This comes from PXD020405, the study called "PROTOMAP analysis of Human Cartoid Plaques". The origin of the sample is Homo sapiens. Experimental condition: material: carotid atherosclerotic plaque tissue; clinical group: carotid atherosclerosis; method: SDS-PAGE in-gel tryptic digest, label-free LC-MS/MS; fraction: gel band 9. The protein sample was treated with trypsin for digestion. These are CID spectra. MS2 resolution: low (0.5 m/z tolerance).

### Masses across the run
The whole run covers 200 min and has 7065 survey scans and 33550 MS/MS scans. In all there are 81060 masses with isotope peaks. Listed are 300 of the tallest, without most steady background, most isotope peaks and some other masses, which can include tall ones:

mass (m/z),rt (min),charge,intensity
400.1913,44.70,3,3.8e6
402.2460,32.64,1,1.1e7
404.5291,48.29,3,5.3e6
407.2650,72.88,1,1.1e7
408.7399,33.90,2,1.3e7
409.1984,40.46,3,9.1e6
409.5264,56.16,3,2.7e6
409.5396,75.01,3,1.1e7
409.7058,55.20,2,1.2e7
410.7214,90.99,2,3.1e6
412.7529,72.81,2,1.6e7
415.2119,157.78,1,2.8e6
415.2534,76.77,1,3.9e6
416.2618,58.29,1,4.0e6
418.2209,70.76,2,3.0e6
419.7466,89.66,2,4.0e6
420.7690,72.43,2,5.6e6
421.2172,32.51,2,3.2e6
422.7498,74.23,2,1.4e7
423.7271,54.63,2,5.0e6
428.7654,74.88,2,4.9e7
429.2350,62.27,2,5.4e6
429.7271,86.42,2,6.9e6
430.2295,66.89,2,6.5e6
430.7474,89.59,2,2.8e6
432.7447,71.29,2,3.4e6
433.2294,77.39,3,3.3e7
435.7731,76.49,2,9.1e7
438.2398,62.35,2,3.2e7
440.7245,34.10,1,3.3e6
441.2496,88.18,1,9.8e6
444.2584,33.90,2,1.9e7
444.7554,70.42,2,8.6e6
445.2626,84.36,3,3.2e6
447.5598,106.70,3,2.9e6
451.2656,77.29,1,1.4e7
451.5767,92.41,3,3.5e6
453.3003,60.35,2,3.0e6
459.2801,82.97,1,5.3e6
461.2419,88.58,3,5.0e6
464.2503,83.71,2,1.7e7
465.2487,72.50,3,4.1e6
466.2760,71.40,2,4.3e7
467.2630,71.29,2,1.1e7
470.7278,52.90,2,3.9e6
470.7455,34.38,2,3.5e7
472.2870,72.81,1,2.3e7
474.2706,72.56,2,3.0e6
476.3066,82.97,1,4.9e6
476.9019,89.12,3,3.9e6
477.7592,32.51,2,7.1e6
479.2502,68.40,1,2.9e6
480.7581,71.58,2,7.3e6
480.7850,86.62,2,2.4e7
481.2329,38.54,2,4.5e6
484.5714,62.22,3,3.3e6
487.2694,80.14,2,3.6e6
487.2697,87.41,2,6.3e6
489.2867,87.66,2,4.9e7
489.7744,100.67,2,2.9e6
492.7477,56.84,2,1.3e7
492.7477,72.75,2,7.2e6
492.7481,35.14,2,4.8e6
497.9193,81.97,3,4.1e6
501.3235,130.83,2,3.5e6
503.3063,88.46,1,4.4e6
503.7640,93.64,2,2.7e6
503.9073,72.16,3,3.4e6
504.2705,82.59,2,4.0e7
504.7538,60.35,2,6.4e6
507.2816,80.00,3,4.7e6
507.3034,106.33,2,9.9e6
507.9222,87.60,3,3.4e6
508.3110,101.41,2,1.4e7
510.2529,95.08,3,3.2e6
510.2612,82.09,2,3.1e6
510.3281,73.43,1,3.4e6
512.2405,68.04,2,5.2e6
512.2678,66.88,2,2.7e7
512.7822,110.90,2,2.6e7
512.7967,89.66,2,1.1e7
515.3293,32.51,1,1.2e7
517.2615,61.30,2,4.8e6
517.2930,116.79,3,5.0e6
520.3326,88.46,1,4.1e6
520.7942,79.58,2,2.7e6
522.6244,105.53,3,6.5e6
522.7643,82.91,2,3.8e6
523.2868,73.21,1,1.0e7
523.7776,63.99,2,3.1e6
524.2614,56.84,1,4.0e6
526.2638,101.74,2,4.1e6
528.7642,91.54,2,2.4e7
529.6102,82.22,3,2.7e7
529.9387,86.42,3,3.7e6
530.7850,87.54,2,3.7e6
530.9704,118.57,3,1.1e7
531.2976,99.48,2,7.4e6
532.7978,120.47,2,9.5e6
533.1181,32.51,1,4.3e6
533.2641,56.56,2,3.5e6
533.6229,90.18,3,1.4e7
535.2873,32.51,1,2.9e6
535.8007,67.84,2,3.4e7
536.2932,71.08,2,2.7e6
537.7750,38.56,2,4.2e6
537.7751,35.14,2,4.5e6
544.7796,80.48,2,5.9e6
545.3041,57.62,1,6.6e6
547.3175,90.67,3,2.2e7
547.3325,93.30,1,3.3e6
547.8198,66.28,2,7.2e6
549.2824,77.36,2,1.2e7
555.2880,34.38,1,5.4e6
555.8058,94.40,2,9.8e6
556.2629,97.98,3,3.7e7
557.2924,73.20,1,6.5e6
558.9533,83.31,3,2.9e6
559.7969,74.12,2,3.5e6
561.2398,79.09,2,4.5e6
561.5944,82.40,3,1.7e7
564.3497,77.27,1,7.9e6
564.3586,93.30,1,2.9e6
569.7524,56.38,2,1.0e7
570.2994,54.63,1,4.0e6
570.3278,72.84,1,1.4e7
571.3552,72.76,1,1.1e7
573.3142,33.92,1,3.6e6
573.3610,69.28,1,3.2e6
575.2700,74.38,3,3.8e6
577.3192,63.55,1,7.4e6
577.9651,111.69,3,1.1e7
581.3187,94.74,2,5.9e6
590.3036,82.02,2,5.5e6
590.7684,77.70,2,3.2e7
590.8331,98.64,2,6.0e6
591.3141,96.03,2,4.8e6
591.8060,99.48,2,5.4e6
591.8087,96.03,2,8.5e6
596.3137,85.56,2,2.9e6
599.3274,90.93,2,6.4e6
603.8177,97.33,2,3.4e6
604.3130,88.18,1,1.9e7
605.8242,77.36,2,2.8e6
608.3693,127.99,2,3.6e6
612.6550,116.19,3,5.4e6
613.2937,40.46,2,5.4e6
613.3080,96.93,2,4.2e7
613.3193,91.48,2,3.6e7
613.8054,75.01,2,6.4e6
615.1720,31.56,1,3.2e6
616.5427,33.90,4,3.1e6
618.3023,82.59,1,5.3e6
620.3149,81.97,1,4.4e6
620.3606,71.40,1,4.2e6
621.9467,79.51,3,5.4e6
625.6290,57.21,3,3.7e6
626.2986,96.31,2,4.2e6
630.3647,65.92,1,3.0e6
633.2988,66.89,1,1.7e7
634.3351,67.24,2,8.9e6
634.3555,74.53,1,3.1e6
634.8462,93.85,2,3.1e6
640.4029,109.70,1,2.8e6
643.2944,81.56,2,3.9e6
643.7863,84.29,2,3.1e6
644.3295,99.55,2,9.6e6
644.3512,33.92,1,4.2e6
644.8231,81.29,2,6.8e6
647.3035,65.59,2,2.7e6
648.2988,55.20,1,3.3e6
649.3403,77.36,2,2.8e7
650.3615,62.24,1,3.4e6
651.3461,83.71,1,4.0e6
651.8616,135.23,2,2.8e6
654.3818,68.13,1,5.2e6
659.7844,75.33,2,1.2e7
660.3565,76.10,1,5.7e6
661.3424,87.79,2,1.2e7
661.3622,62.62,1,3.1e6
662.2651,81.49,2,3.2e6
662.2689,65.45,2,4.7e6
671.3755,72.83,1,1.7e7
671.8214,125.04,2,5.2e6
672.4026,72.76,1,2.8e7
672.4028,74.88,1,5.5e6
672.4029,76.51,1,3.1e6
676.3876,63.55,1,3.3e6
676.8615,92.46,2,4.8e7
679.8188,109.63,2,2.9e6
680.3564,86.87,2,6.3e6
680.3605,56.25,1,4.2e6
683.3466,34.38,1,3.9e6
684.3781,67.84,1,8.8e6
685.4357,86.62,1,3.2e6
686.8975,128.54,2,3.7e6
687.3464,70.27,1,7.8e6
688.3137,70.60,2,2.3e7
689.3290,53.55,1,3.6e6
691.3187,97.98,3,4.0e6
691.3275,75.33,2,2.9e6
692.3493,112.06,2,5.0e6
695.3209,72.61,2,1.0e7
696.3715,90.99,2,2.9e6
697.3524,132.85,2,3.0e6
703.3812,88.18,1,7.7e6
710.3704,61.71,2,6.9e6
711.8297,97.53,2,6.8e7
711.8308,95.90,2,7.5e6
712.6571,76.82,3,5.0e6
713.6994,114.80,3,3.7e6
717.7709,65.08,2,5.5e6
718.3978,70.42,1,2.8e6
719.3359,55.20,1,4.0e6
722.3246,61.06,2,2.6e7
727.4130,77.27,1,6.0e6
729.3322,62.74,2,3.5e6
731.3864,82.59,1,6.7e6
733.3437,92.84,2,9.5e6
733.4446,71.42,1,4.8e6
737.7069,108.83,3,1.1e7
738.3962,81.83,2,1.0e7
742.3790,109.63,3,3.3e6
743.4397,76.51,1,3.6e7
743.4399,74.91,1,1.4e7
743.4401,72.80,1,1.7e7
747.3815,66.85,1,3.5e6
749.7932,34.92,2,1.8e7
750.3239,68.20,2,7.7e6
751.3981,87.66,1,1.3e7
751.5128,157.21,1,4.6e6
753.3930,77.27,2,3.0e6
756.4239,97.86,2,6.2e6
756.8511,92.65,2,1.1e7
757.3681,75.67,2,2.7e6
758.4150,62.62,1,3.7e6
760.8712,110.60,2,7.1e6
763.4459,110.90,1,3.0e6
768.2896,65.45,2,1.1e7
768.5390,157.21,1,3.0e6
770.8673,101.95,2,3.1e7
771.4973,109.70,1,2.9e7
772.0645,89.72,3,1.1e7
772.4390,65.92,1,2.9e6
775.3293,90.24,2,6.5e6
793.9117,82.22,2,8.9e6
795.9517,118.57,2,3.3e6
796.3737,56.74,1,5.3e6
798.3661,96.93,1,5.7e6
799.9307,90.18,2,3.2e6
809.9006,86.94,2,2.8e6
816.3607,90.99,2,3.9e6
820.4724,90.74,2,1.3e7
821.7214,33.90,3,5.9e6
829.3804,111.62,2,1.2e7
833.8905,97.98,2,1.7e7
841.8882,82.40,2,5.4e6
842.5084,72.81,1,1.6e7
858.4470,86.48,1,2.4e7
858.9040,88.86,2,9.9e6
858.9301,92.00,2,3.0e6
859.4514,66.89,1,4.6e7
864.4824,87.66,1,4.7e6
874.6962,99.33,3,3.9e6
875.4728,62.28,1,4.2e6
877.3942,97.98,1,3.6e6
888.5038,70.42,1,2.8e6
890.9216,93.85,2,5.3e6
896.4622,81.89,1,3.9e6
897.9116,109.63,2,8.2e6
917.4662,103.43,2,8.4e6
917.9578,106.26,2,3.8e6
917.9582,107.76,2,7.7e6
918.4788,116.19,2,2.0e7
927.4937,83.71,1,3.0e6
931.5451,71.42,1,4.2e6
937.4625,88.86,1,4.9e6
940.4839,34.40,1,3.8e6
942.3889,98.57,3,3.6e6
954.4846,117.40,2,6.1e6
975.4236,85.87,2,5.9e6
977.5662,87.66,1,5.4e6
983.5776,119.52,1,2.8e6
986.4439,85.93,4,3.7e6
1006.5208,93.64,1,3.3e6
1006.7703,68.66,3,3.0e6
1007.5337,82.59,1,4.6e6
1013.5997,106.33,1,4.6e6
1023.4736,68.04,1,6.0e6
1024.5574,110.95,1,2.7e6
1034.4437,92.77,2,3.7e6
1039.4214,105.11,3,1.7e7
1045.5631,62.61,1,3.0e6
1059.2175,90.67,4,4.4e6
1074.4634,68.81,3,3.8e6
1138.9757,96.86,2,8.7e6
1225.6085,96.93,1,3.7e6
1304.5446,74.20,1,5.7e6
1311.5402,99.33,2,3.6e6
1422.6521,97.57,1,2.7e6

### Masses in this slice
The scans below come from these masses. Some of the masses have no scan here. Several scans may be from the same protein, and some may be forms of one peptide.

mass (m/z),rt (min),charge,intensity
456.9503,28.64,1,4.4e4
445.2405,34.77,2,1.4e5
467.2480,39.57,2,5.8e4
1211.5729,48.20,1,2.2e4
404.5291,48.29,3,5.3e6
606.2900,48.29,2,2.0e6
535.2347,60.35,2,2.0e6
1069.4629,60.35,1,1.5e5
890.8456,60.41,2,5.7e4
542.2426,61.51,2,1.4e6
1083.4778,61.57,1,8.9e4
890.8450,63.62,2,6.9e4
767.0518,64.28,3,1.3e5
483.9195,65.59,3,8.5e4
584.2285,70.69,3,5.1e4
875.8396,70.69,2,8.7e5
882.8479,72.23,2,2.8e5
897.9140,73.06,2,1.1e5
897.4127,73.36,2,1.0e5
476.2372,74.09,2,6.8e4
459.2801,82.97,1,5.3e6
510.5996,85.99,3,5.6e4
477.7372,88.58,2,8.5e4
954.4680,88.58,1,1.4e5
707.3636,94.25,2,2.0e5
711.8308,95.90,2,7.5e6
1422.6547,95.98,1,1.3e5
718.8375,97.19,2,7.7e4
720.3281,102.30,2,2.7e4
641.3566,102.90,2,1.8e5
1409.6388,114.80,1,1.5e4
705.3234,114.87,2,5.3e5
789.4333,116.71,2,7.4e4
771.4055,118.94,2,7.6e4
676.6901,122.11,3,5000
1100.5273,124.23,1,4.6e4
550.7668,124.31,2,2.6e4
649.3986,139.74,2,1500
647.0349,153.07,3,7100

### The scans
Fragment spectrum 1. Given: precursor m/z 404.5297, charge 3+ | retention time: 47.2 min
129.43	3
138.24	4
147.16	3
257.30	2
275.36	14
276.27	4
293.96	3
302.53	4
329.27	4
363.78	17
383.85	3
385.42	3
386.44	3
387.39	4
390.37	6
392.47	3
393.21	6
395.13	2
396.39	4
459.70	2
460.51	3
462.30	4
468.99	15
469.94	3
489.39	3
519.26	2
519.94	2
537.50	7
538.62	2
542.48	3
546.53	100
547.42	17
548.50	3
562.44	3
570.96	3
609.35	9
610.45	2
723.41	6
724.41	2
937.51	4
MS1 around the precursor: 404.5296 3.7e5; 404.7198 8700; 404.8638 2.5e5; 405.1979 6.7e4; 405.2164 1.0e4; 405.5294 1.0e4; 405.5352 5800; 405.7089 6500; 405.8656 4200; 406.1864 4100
Leading candidate: C(+71.04)TEGFNVDKK
Reliability: 90%
Source protein: Vitronectin (VTN, P04004)
Fragment assignments:
ion	m/z
y2 +KK	275.36
y2^2+	138.24
y3 +D	390.37
y4 +V	489.39
y5^2+ +N	302.53
y8^2+ +EGF	468.99
b4	462.30
b5 +F	609.35
b6 +N	723.41
b8 +VD	937.51
y2-H2O	257.30
b5 isotope	610.45
b6 isotope	724.41

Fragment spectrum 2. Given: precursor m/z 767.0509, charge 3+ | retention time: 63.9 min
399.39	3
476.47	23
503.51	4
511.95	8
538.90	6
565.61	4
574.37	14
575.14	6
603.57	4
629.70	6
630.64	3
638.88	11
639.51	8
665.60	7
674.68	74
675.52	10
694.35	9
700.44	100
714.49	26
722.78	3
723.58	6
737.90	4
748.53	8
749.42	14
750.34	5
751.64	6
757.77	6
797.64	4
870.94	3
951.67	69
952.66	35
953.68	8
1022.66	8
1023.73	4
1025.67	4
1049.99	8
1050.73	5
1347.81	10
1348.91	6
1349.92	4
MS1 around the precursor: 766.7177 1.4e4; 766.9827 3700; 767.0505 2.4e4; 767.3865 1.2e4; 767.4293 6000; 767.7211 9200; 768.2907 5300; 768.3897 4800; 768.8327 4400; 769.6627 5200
Leading candidate: AEPPKAPEQEQAAPGPAAGGEAPK selected as M+1
Reliability: 90%
Source protein: Brain acid soluble protein 1 (BASP1, P80723)
Fragment assignments:
ion	m/z
y8	700.44
y9 +P	797.64
y9^2+	399.39
y11 +PG	951.67
y11^2+	476.47
y12 +A	1022.66
y12^2+	511.95
y22^2+	1049.99
b11^2+	603.57
b12^2+ +A	638.88
b13 +A	1347.81
b13^2+	674.68
b15^2+ +PG	751.64
b18^2+ +PAA	870.94
y22-H2O^3+	694.35
b13-H2O^2+	665.60
y12 isotope	1023.73
b13 isotope	1348.91

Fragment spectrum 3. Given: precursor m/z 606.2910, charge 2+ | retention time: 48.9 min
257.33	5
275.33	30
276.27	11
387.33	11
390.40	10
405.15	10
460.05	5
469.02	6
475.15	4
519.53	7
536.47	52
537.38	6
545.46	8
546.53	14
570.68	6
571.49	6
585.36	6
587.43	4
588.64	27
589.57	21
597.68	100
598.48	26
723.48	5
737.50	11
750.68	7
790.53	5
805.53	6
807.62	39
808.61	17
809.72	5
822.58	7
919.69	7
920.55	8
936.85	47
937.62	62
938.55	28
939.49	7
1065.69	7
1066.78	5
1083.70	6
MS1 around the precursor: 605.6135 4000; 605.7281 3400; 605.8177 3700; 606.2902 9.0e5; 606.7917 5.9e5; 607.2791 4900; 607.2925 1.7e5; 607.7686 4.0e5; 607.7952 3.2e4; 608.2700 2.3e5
Same neutral mass as scan 1, at another charge, but 2 min later. The peaks in common include that scan's b6, b8, y2, y3 and y8^2+.
Leading candidate: C(+71.04)TEGFNVDKK
Reliability: 90%
Source protein: Vitronectin (VTN, P04004)
Fragment assignments:
ion	m/z
y2 +KK	275.33
y3 +D	390.40
y6 +FNV	750.68
y7 +G	807.62
y8 +E	936.85
y8^2+	469.02
y9^2+ +T	519.53
b3 +C(+71.04)TE	405.15
b6 +GFN	723.48
b7 +V	822.58
b8 +D	937.62
b9 +K	1065.69
y2-H2O	257.33
y7-NH3	790.53
b3-H2O	387.33
b7-NH3	805.53
b8-NH3	920.55
p-H2O^2+	597.68
y7 isotope	808.61
b8 isotope	938.55
b9 isotope	1066.78

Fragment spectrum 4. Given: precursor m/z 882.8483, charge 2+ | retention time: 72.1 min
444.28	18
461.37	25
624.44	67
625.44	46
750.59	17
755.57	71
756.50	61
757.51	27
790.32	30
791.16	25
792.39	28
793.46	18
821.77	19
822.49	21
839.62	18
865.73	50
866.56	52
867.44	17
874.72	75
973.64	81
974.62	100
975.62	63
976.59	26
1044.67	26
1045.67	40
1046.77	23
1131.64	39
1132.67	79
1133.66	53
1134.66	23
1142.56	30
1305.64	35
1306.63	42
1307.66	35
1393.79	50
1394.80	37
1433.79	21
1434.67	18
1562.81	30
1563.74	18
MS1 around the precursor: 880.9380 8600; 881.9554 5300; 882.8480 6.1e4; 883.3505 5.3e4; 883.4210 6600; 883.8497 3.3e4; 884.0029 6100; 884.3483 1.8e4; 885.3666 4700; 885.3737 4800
Leading candidate: ADGESC(+71.04)SASMMYQEGK
Reliability: 40%
Source protein: Antithrombin-III (SERPINC1, P01008), if the peptide is right
Fragment assignments:
ion	m/z
y4	461.37
y5 +Y	624.44
y6 +M	755.57
y8 +SM	973.64
y9 +A	1044.67
y10 +S	1131.64
y11 +C(+71.04)	1305.64
b8	792.39
y4-NH3	444.28
b8 isotope	793.46

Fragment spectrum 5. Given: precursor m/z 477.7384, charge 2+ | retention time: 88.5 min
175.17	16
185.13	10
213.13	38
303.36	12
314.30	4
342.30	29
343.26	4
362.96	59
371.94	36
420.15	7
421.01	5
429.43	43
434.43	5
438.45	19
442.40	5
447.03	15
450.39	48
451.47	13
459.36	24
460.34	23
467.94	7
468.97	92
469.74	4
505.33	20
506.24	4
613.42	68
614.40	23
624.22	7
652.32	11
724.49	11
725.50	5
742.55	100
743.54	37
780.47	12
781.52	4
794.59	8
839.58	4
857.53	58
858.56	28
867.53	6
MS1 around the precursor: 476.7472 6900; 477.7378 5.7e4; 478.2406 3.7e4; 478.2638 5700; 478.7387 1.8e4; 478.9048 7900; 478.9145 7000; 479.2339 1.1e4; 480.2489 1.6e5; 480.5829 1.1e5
Leading candidate: PDEYFKR
Reliability: 99%
Source protein: Lumican (LUM, P51884)
Fragment assignments:
ion	m/z
y1 +R	175.17
y2 +K	303.36
y3 +F	450.39
y4 +Y	613.42
y5 +E	742.55
y5^2+	371.94
y6 +D	857.53
y6^2+	429.43
b2 +PD	213.13
b3 +E	342.30
b4 +Y	505.33
b5 +F	652.32
b6 +K	780.47
y5-H2O	724.49
y6-H2O	839.58
a2	185.13
a3	314.30
p-H2O^2+	468.97
y3 isotope	451.47
b4 isotope	506.24
y4 isotope	614.40
y5 isotope	743.54
b6 isotope	781.52
y6 isotope	858.56

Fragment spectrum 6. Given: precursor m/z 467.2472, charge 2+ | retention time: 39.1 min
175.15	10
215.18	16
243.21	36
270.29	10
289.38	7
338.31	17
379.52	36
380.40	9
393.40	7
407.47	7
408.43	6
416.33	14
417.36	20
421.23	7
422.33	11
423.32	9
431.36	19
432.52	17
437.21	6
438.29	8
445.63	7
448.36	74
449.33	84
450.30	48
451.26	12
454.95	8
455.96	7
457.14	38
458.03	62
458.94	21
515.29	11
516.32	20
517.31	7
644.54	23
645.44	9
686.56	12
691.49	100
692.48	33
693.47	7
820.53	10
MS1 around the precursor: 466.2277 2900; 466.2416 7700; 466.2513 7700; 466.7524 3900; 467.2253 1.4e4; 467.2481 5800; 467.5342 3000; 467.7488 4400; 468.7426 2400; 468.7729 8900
Leading candidate: ELC(+71.04)TQLR
Reliability: 60%
Source protein: Zinc finger SWIM domain-containing protein 8 (ZSWIM8, A7E2V4), if the peptide is right
Fragment assignments:
ion	m/z
y1 +R	175.15
y3 +QL	416.33
y5 +C(+71.04)T	691.49
b2 +EL	243.21
b3 +C(+71.04)	417.36
y2-H2O	270.29
a2	215.18
p-H2O^2+	458.03
y5 isotope	692.48

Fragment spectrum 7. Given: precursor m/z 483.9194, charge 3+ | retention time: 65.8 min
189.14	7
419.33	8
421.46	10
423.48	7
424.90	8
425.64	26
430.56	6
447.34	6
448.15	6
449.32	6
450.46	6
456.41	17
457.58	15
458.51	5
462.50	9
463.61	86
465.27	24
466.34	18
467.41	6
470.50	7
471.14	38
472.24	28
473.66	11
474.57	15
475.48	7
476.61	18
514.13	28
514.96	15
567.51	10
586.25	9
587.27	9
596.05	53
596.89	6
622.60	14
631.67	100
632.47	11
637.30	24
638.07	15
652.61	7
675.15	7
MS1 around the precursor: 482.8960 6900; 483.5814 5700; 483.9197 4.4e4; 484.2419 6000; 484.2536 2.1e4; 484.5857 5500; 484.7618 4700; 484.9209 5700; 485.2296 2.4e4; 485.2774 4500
Leading candidate: not identified

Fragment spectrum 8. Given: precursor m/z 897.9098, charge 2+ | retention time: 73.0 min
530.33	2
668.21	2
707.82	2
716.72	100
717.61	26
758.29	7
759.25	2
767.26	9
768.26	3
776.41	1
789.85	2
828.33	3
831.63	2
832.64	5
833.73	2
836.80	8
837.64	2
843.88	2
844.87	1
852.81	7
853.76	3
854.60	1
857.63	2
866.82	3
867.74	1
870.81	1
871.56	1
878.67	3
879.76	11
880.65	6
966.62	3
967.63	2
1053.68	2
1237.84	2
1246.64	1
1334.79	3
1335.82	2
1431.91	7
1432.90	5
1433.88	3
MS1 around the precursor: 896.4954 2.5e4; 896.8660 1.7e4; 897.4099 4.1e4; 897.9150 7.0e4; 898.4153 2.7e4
Leading candidate: C(+57.02)TTPPPSSGPTYQC(+57.02)LK selected as M+1
Reliability: 40%
Also possible: C(+57.02)TTPPPSSGPTYQ(+0.98)C(+57.02)LK - 25%
Source protein: Plasminogen (PLG, P00747), if the peptide is right
Fragment assignments, taking the likeliest candidate:
ion	m/z
y8	966.62
y11 +PSS	1237.84
y12 +P	1334.79
y13 +P	1431.91
y13^2+	716.72
y14^2+ +T	767.26
b8	828.33
b12	1246.64
a9	857.63
y8 isotope	967.63
y12 isotope	1335.82
y13 isotope	1432.90

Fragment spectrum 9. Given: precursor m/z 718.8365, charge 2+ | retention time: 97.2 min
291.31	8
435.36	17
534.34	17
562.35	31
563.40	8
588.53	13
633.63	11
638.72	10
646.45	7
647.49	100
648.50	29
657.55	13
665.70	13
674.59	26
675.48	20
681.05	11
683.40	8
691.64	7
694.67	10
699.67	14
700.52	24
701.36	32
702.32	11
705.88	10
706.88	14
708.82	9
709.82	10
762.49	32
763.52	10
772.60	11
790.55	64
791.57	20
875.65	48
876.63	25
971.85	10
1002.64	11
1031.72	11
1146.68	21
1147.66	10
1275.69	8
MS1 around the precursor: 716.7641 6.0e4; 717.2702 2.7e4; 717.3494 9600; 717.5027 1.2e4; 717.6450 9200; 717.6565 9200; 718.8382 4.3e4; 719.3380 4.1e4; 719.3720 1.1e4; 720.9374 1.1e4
Leading candidate: no peptide assigned

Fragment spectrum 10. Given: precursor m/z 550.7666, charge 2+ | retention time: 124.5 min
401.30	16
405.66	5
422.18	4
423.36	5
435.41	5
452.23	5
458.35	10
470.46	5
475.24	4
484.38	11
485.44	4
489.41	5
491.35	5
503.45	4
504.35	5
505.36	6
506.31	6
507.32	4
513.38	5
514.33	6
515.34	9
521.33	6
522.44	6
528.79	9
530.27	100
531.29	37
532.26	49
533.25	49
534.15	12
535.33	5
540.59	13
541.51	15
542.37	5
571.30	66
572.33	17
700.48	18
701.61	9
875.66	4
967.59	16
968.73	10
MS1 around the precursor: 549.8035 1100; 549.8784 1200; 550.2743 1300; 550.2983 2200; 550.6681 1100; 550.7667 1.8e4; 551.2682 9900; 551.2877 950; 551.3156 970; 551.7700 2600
Leading candidate: DVWGIEGPID
Reliability: 95%
Source protein: Vitronectin (VTN, P04004)
Fragment assignments:
ion	m/z
y5	530.27
y7 +GI	700.48
b4	458.35
b5 +I	571.30
b9	967.59
b3 or y4	401.30
y5 isotope	531.29
b5 isotope	572.33
y7 isotope	701.61
b9 isotope	968.73

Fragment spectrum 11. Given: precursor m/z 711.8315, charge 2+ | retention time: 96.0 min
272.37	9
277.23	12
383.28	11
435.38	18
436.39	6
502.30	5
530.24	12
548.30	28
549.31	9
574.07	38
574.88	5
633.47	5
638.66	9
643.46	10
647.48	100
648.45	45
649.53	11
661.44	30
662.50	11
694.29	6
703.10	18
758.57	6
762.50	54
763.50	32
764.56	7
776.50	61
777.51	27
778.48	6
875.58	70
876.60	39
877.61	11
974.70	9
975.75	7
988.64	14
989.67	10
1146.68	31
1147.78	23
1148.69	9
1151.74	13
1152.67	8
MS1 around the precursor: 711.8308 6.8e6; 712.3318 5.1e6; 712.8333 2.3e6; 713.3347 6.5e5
Leading candidate: FEDGVLDPDYPR
Reliability: 99%
Source protein: Vitronectin (VTN, P04004)
Fragment assignments:
ion	m/z
y2 +PR	272.37
y3 +Y	435.38
y5 +PD	647.48
y6 +D	762.50
y7 +L	875.58
y8 +V	974.70
y10 +DG	1146.68
y10^2+	574.07
y11^2+ +E	638.66
b2 +FE	277.23
b5 +DGV	548.30
b6 +L	661.44
b7 +D	776.50
b9 +PD	988.64
b10 +Y	1151.74
b5-H2O	530.24
b6-H2O	643.46
b7-H2O	758.57
a6	633.47
p-H2O^2+	703.10
y3 isotope	436.39
b5 isotope	549.31
y5 isotope	648.45
b6 isotope	662.50
y6 isotope	763.50
b7 isotope	777.51
y7 isotope	876.60
y8 isotope	975.75
b9 isotope	989.67
y10 isotope	1147.78
b10 isotope	1152.67

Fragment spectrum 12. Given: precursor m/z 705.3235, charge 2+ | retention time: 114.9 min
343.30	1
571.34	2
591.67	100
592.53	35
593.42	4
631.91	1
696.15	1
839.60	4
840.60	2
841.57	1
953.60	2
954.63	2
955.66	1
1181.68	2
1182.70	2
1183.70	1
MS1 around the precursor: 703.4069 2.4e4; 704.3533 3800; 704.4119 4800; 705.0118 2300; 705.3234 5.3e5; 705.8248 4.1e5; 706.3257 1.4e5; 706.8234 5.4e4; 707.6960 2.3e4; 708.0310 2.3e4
Leading candidate: DIPMNPMC(+57.02)IYR
Reliability: 90%
Source protein: Antithrombin-III (SERPINC1, P01008)
Fragment assignments:
ion	m/z
y6	839.60
y7 +N	953.60
y9 +PM	1181.68
y9^2+	591.67
b5	571.34
y6 isotope	840.60
y9 isotope	1182.70

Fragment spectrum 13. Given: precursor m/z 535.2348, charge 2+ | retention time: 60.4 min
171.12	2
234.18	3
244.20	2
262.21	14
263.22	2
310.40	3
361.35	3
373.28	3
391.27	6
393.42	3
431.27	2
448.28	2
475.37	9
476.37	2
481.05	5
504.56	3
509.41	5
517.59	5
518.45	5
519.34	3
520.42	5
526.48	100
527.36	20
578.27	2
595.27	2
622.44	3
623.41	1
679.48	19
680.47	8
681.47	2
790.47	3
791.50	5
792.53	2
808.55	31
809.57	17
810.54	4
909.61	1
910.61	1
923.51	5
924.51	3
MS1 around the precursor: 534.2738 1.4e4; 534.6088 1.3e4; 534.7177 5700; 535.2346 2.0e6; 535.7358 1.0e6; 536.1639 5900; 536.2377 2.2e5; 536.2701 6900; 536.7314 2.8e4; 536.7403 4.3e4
Leading candidate: C(+57.02)TEGFNVDK
Reliability: 99%
Source protein: Vitronectin (VTN, P04004)
Fragment assignments:
ion	m/z
y3 +VDK	361.35
y4 +N	475.37
y5 +F	622.44
y6 +G	679.48
y7 +E	808.55
b3 +C(+57.02)TE	391.27
b4 +G	448.28
b8	923.51
b3-H2O	373.28
b5-NH3	578.27
a2	234.18
b2 or y2	262.21
p-H2O^2+	526.48
y4 isotope	476.37
y5 isotope	623.41
y6 isotope	680.47
y7 isotope	809.57
b8 isotope	924.51

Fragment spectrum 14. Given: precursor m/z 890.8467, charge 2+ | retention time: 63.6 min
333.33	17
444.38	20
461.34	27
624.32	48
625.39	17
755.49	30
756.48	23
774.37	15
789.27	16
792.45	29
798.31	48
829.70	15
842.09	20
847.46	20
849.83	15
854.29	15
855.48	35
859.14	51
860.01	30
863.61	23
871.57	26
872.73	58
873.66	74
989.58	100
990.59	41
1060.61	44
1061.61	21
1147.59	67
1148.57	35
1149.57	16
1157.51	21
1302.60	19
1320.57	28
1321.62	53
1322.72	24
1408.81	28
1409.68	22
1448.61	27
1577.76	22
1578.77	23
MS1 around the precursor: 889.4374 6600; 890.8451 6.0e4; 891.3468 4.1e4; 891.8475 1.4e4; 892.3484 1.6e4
Leading candidate: ADGESC(+71.04)SASM(+15.99)MYQEGK
Reliability: 75%
Source protein: Antithrombin-III (SERPINC1, P01008), if the peptide is right
Fragment assignments:
ion	m/z
y3 +EGK	333.33
y4 +Q	461.34
y5 +Y	624.32
y6 +M	755.49
y8 +SM(+15.99)	989.58
y9 +A	1060.61
y10 +S	1147.59
y11 +C(+71.04)	1321.62
y12 +S	1408.81
y14^2+ +GE	798.31
y15^2+ +D	855.48
b8	792.45
b11 +SM(+15.99)M	1157.51
b12 +Y	1320.57
b13 +Q	1448.61
b14 +E	1577.76
y4-NH3	444.38
b8-H2O	774.37
b12-H2O	1302.60
y5 isotope	625.39
y8 isotope	990.59
y9 isotope	1061.61
y10 isotope	1148.57
y11 isotope	1322.72
y12 isotope	1409.68
b14 isotope	1578.77

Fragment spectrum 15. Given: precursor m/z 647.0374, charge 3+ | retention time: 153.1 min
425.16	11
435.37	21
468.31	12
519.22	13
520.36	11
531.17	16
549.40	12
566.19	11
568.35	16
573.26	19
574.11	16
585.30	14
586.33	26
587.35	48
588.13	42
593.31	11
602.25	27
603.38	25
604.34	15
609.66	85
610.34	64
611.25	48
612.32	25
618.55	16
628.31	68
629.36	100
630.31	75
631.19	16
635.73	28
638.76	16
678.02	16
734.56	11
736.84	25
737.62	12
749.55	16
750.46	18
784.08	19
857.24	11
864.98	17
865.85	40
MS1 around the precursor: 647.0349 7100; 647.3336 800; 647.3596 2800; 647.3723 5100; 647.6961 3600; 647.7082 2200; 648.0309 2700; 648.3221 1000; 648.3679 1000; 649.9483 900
Leading candidate: no confident match

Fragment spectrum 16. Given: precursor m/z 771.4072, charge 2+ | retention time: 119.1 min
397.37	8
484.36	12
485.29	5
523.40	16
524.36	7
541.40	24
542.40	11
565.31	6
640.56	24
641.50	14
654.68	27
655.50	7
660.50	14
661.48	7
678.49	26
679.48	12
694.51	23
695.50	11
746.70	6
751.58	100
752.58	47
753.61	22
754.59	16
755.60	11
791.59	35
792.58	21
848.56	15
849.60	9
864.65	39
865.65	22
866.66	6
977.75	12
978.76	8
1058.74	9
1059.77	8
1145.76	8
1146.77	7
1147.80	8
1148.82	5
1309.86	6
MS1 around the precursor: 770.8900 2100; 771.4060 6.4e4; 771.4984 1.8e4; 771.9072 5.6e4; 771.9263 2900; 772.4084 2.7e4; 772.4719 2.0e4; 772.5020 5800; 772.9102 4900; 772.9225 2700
Leading candidate: SFC(+57.02)K(+42.01)ILGPLSYSK
Reliability: 90%
Source protein: Lumican (LUM, P51884)
Fragment assignments:
ion	m/z
y3 +YSK	397.37
y4 +S	484.36
y6 +PL	694.51
y7 +G	751.58
y8 +L	864.65
y9 +I	977.75
y10 +K(+42.01)	1147.80
y11^2+ +C(+57.02)	654.68
b4	565.31
b5 +I	678.49
b6 +L	791.59
b7 +G	848.56
b9 +PL	1058.74
b10 +S	1145.76
b5-H2O	660.50
b5 isotope	679.48
y6 isotope	695.50
y7 isotope	752.58
b6 isotope	792.58
b7 isotope	849.60
y8 isotope	865.65
y9 isotope	978.76
b10 isotope	1146.77
y10 isotope	1148.82

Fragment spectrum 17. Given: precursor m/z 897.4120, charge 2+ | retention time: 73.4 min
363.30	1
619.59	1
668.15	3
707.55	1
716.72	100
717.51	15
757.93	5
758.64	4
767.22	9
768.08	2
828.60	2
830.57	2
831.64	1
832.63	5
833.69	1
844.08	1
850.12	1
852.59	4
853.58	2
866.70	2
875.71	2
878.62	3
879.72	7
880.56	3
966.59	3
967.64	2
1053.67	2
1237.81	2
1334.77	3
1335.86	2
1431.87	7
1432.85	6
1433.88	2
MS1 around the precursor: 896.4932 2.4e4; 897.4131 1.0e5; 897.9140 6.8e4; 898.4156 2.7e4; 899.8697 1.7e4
Leading candidate: C(+57.02)TTPPPSSGPTYQC(+57.02)LK
Reliability: 90%
Source protein: Plasminogen (PLG, P00747)
Fragment assignments:
ion	m/z
y8	966.59
y12	1334.77
y12^2+	668.15
y13 +P	1431.87
y13^2+	716.72
y14^2+ +T	767.22
b3 +C(+57.02)TT	363.30
b8	828.60
y14-H2O^2+	757.93
y8 isotope	967.64
y12 isotope	1335.86
y13 isotope	1432.85

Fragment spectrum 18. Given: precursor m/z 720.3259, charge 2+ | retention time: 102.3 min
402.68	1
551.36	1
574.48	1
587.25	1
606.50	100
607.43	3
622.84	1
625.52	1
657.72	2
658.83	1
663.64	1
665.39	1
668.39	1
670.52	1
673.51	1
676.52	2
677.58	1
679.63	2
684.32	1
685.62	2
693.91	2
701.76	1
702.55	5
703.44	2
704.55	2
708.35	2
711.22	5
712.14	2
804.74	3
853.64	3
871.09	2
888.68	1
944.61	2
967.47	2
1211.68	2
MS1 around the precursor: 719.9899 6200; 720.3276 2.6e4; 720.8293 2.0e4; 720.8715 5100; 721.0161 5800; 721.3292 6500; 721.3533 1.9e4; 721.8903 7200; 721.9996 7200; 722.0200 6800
Leading candidate: DIPM(+15.99)NPMC(+71.04)IYR
Reliability: 40%
Source protein: Antithrombin-III (SERPINC1, P01008), if the peptide is right
Fragment assignments:
ion	m/z
y6	853.64
y9^2+ +PM(+15.99)N	606.50

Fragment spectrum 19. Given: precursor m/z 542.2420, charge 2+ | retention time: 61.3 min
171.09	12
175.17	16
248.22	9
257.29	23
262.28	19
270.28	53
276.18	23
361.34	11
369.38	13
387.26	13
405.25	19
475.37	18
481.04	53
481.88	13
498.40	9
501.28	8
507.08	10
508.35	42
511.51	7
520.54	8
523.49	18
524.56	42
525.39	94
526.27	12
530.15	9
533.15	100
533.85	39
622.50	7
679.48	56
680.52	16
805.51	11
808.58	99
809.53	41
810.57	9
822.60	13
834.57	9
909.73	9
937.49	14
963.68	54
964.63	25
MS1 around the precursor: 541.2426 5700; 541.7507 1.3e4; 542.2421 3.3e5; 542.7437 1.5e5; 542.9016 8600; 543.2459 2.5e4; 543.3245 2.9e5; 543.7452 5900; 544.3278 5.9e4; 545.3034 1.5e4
Relative to scan 13, this peptide measures about 14.01 Da heavier. Recurring here: that scan's y3, y4, y5, y6 and y7. Moved by the same mass: scan 13's b3 to 405.25, b8 to 937.49.
Leading candidate: C(+71.04)TEGFNVDK
Reliability: 90%
Source protein: Vitronectin (VTN, P04004)
Fragment assignments:
ion	m/z
y2 +DK	262.28
y3 +V	361.34
y4 +N	475.37
y5 +F	622.50
y6 +G	679.48
y7 +E	808.58
b2 +C(+71.04)T	276.18
b3 +E	405.25
b7	822.60
b8 +D	937.49
b3-H2O	387.26
b7-NH3	805.51
a2	248.22
p-H2O^2+	533.15
y6 isotope	680.52
y7 isotope	809.53

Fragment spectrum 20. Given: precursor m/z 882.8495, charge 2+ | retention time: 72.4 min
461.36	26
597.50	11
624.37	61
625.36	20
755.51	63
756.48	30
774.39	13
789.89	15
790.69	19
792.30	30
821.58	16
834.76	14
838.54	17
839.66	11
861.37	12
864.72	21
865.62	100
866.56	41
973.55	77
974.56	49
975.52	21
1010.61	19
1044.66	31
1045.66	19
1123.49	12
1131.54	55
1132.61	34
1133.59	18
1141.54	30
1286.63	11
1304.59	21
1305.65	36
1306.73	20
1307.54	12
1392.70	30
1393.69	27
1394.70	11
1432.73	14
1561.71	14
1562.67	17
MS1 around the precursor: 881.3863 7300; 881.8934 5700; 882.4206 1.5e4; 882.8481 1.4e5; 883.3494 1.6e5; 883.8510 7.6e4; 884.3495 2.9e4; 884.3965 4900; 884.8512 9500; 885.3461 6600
Leading candidate: ADGESC(+71.04)SASMMYQEGK
Reliability: 90%
Source protein: Antithrombin-III (SERPINC1, P01008)
Fragment assignments:
ion	m/z
y4	461.36
y5 +Y	624.37
y6 +M	755.51
y8 +SM	973.55
y9 +A	1044.66
y10 +S	1131.54
y11 +C(+71.04)	1305.65
y12 +S	1392.70
y14^2+ +GE	789.89
b8	792.30
b10 +SM	1010.61
b11 +M	1141.54
b12 +Y	1304.59
b13 +Q	1432.73
b14 +E	1561.71
y15-H2O^2+	838.54
b8-H2O	774.39
b9-H2O	861.37
b11-H2O	1123.49
b12-H2O	1286.63
y5 isotope	625.36
y6 isotope	756.48
y8 isotope	974.56
y9 isotope	1045.66
y10 isotope	1132.61
y11 isotope	1306.73
y12 isotope	1393.69

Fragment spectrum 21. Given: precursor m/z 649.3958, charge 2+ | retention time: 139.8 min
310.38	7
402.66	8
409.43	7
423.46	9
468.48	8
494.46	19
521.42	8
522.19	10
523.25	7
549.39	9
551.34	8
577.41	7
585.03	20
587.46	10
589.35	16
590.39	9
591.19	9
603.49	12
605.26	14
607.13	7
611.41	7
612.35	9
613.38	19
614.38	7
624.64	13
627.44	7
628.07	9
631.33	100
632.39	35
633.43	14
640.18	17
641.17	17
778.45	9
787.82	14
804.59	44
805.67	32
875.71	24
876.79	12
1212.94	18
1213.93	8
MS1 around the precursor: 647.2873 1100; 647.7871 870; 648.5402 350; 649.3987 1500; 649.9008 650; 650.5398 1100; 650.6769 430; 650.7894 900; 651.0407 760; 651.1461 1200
Leading candidate: LHSRPRKLYK
Reliability: 95%
Source protein: BTB/POZ domain-containing protein 10 (BTBD10, Q9BSF8)
Fragment assignments:
ion	m/z
y3 +LYK	423.46
y4 +K	551.34
y6 +PR	804.59
b4	494.46
b7 +PRK	875.71
b7 isotope	876.79

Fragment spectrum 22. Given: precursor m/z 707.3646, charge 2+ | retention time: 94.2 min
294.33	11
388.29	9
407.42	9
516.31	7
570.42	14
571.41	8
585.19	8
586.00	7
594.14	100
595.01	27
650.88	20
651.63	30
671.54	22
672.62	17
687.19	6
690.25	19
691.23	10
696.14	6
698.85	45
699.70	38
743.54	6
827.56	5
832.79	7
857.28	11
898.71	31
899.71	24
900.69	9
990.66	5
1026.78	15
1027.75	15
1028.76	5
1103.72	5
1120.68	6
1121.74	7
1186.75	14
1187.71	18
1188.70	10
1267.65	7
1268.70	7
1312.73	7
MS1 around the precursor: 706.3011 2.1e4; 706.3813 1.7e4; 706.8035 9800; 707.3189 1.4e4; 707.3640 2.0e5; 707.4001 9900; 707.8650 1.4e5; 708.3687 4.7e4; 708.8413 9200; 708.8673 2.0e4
Leading candidate: INC(+57.02)QGK(+42.01)TYLFK
Reliability: 85%
Source protein: Vitronectin (VTN, P04004)
Fragment assignments:
ion	m/z
y2 +FK	294.33
y3 +L	407.42
y4 +Y	570.42
y5 +T	671.54
y7 +GK(+42.01)	898.71
y8 +Q	1026.78
y9 +C(+57.02)	1186.75
y9^2+	594.14
y10^2+ +N	650.88
b3 +INC(+57.02)	388.29
b4 +Q	516.31
b6 +GK(+42.01)	743.54
b9 +TYL	1120.68
b10 +F	1267.65
b7-NH3	827.56
b8-NH3	990.66
b9-NH3	1103.72
p-H2O^2+	698.85

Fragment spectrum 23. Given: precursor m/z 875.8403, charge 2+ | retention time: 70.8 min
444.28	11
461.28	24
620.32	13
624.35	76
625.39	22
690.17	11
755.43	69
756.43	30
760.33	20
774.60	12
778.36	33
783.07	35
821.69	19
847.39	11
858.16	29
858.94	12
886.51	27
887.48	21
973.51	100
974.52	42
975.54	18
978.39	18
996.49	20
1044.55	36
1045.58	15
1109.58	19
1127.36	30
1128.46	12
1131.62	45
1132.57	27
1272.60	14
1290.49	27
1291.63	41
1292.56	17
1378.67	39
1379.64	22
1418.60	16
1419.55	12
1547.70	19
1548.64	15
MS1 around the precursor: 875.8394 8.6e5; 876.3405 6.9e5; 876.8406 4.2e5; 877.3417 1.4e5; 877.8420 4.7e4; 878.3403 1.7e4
Against scan 20, the neutral mass is about 14.02 Da lighter. Recurring here: that scan's y4, y5, y6, y8, y9 and y10. Moved by the same mass: that scan's b8 to 778.36, b10 to 996.49, b11 to 1127.36, b12 to 1290.49, b13 to 1418.60.
Leading candidate: ADGESC(+57.02)SASMMYQEGK
Reliability: 99%
Source protein: Antithrombin-III (SERPINC1, P01008)
Fragment assignments:
ion	m/z
y4	461.28
y5 +Y	624.35
y6 +M	755.43
y7 +M	886.51
y8 +S	973.51
y9 +A	1044.55
y10 +S	1131.62
y11 +C(+57.02)	1291.63
y12 +S	1378.67
y14^2+ +GE	783.07
b6	620.32
b8 +SA	778.36
b10 +SM	996.49
b11 +M	1127.36
b12 +Y	1290.49
b13 +Q	1418.60
y4-NH3	444.28
b8-H2O	760.33
b9-H2O	847.39
b10-H2O	978.39
b12-H2O	1272.60
b14 or y14-NH3	1547.70
y5 isotope	625.39
y6 isotope	756.43
y8 isotope	974.52
y9 isotope	1045.58
b11 isotope	1128.46
y10 isotope	1132.57
y11 isotope	1292.56
y12 isotope	1379.64
b13 isotope	1419.55

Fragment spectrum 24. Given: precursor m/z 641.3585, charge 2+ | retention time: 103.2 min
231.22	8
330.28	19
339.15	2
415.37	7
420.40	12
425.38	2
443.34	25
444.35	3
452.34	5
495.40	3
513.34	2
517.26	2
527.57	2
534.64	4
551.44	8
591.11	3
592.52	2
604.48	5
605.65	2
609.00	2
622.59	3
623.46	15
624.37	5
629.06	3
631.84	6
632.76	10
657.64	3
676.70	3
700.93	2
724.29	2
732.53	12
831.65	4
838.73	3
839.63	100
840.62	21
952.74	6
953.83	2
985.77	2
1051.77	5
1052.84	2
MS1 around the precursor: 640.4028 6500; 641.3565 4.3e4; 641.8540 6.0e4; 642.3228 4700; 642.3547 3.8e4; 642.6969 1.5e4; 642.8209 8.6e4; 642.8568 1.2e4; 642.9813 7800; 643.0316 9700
Leading candidate: unidentified

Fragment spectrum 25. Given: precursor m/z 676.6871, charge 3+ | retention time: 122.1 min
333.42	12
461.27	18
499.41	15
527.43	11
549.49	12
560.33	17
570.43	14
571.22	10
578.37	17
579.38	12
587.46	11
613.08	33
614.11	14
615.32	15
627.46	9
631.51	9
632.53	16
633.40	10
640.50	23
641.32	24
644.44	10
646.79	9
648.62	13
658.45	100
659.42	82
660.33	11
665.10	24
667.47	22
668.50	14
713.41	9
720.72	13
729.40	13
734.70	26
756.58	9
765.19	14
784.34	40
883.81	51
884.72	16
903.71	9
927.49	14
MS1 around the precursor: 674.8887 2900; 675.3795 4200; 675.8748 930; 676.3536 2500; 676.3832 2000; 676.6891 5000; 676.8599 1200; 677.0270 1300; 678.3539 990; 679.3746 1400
Leading candidate: LN(+0.98)EAAAGLNQAATELVQASR
Reliability: 30%
Also possible: LNEAAAGLN(+0.98)QAATELVQASR - 30%; LNEAAAGLNQAATELVQASR selected as M+1 - 15%; LNEAAAGLNQ(+0.98)AATELVQASR - 5%
Source protein: Talin-1 (TLN1, Q9Y490)
Fragment assignments, taking the likeliest candidate:
ion	m/z
y4	461.27
y5 +V	560.33
y11^2+	587.46
y12^2+ +N	644.44
y14^2+ +GL	729.40
y15^2+ +A	765.19
b16^2+	784.34
b18^2+ +QA	883.81
b19^2+ +S	927.49

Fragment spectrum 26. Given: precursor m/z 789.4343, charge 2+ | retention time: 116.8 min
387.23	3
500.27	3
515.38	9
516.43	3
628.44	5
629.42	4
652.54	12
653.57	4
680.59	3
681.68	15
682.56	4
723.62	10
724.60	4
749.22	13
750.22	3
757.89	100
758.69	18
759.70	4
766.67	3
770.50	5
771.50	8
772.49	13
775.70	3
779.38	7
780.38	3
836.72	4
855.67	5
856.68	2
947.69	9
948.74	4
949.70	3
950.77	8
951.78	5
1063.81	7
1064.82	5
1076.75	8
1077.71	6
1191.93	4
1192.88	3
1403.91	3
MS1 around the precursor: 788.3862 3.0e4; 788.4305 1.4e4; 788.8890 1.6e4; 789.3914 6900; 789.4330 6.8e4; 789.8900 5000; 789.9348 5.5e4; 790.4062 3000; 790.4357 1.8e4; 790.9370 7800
Leading candidate: ERLTSFTDLQVIR
Reliability: 90%
Source protein: Dynein axonemal intermediate chain 4 (DNAI4, Q5VTH9)
Fragment assignments:
ion	m/z
y4	515.38
y5 +L	628.44
b8	950.77
b9 +L	1063.81
b10 +Q	1191.93
b12 +VI	1403.91
y4 isotope	516.43
b8 isotope	951.78
b9 isotope	1064.82
b10 isotope	1192.88

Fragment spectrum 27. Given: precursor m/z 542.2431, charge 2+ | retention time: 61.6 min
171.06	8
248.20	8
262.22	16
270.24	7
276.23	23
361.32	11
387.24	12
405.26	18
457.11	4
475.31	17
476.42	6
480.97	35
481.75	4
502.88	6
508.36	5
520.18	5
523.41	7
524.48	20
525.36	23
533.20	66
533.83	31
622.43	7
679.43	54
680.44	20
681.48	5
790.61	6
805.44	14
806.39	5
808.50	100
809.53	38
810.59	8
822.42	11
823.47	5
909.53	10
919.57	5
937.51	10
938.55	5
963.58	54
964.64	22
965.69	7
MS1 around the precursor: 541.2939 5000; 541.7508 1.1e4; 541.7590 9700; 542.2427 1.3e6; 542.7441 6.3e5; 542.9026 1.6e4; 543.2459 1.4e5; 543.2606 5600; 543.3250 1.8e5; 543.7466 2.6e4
The same precursor as scan 19 and at about the same time. Recurring here: scan 19's b7, b8, y2, y3, y4, y5, y6 and y7.
Leading candidate: C(+71.04)TEGFNVDK
Reliability: 90%
Source protein: Vitronectin (VTN, P04004)
Fragment assignments:
ion	m/z
y2 +DK	262.22
y3 +V	361.32
y4 +N	475.31
y5 +F	622.43
y6 +G	679.43
y7 +E	808.50
y8 +T	909.53
b2 +C(+71.04)T	276.23
b3 +E	405.26
b7	822.42
b8 +D	937.51
y7-H2O	790.61
b3-H2O	387.24
b7-NH3	805.44
b8-H2O	919.57
a2	248.20
p-H2O^2+	533.20
y4 isotope	476.42
y6 isotope	680.44
b7-NH3 isotope	806.39
y7 isotope	809.53
b7 isotope	823.47
b8 isotope	938.55

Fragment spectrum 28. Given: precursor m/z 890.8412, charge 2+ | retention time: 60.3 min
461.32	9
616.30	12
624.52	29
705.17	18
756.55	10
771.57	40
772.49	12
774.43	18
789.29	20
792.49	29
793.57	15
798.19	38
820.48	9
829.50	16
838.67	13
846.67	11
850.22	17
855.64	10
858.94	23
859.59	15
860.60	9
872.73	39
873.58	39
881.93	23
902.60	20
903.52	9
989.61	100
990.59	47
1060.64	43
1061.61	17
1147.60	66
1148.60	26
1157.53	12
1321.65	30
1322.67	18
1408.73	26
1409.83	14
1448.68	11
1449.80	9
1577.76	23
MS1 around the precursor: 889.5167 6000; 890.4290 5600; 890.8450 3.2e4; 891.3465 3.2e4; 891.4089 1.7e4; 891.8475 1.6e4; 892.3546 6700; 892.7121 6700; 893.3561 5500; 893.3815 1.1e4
Relative to scan 20, this peptide measures about 15.98 Da heavier. Recurring here: that scan's b8, y4 and y5. Shifted by that mass: that scan's b11 to 1157.53, b13 to 1448.68, b14 to 1577.76, y6 to 771.57, y8 to 989.61.
Leading candidate: ADGESC(+71.04)SASMM(+15.99)YQEGK
Reliability: 70%
Also possible: ADGESC(+71.04)SASM(+15.99)MYQEGK - 15%
Source protein: Antithrombin-III (SERPINC1, P01008)
Fragment assignments, taking the likeliest candidate:
ion	m/z
y4	461.32
y5 +Y	624.52
y6 +M(+15.99)	771.57
y7 +M	902.60
y8 +S	989.61
y9 +A	1060.64
y10 +S	1147.60
y11 +C(+71.04)	1321.65
y12 +S	1408.73
y12^2+	705.17
y14^2+ +GE	798.19
y15^2+ +D	855.64
b8	792.49
b11 +SMM(+15.99)	1157.53
b13 +YQ	1448.68
b14 +E	1577.76
y15-H2O^2+	846.67
b6-H2O	616.30
b8-H2O	774.43
p-H2O^2+	881.93
y6 isotope	772.49
b8 isotope	793.57
y7 isotope	903.52
y8 isotope	990.59
y9 isotope	1061.61
y10 isotope	1148.60
y11 isotope	1322.67
y12 isotope	1409.83
b13 isotope	1449.80

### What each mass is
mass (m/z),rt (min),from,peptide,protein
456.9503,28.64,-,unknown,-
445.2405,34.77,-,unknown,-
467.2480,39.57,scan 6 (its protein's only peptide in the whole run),ELC(+71.04)TQLR (uncertain),"ZSWIM8, if the peptide is right (rests on one peptide)"
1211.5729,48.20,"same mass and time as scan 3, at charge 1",C(+71.04)TEGFNVDKK,VTN
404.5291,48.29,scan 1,C(+71.04)TEGFNVDKK,VTN
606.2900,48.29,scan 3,C(+71.04)TEGFNVDKK,VTN
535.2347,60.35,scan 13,C(+57.02)TEGFNVDK,VTN
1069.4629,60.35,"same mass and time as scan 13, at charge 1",C(+57.02)TEGFNVDK,VTN
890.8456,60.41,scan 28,ADGESC(+71.04)SASMM(+15.99)YQEGK (site uncertain),SERPINC1
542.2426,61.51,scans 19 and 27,C(+71.04)TEGFNVDK,VTN
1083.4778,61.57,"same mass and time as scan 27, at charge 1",C(+71.04)TEGFNVDK,VTN
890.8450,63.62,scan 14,ADGESC(+71.04)SASM(+15.99)MYQEGK (uncertain),"SERPINC1, if the peptide is right"
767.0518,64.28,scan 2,AEPPKAPEQEQAAPGPAAGGEAPK selected as M+1,BASP1
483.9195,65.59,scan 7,unknown,-
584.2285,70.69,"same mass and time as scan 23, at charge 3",ADGESC(+57.02)SASMMYQEGK,SERPINC1
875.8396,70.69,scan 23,ADGESC(+57.02)SASMMYQEGK,SERPINC1
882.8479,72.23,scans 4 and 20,ADGESC(+71.04)SASMMYQEGK,SERPINC1
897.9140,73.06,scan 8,C(+57.02)TTPPPSSGPTYQC(+57.02)LK selected as M+1 (only a guess),"PLG, if the peptide is right"
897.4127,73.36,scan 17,C(+57.02)TTPPPSSGPTYQC(+57.02)LK,PLG
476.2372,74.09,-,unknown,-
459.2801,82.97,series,"probably an ethoxylated polymer, in a series 44.026 Da apart in neutral mass",-
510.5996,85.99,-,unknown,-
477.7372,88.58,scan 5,PDEYFKR,LUM
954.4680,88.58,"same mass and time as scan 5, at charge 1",PDEYFKR,LUM
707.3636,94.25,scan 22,INC(+57.02)QGK(+42.01)TYLFK,VTN
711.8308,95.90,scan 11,FEDGVLDPDYPR,VTN
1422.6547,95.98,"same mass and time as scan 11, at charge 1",FEDGVLDPDYPR,VTN
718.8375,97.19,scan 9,unknown,-
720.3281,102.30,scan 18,DIPM(+15.99)NPMC(+71.04)IYR (only a guess),"SERPINC1, if the peptide is right"
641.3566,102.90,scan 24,unknown,-
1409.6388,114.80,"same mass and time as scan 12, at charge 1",DIPMNPMC(+57.02)IYR,SERPINC1
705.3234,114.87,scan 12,DIPMNPMC(+57.02)IYR,SERPINC1
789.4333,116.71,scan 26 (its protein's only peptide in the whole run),ERLTSFTDLQVIR,DNAI4 (rests on one peptide)
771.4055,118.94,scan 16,SFC(+57.02)K(+42.01)ILGPLSYSK,LUM
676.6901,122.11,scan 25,LN(+0.98)EAAAGLNQAATELVQASR (modification uncertain),TLN1
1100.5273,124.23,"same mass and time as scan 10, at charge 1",DVWGIEGPID,VTN
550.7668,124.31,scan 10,DVWGIEGPID,VTN
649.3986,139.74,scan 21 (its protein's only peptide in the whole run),LHSRPRKLYK,BTBD10 (rests on one peptide)
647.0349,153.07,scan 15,unknown,-

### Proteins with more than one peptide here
- Scans 1, 3, 10, 11, 13, 19, 22 and 27: 5 peptides of Vitronectin (VTN, P04004). These scans cover residues 28-37, 198-207, 213-223 and 230-241 of its 478 residues.
- Scans 5 and 16: 2 peptides of Lumican (LUM, P51884). These scans cover residues 221-227 and 293-305 of its 338 residues.
- Scans 12, 20, 23 and 28: 2 peptides of Antithrombin-III (SERPINC1, P01008). These scans cover residues 46-56 and 274-289 of its 464 residues. Scans 4, 14 and 18 may belong here too.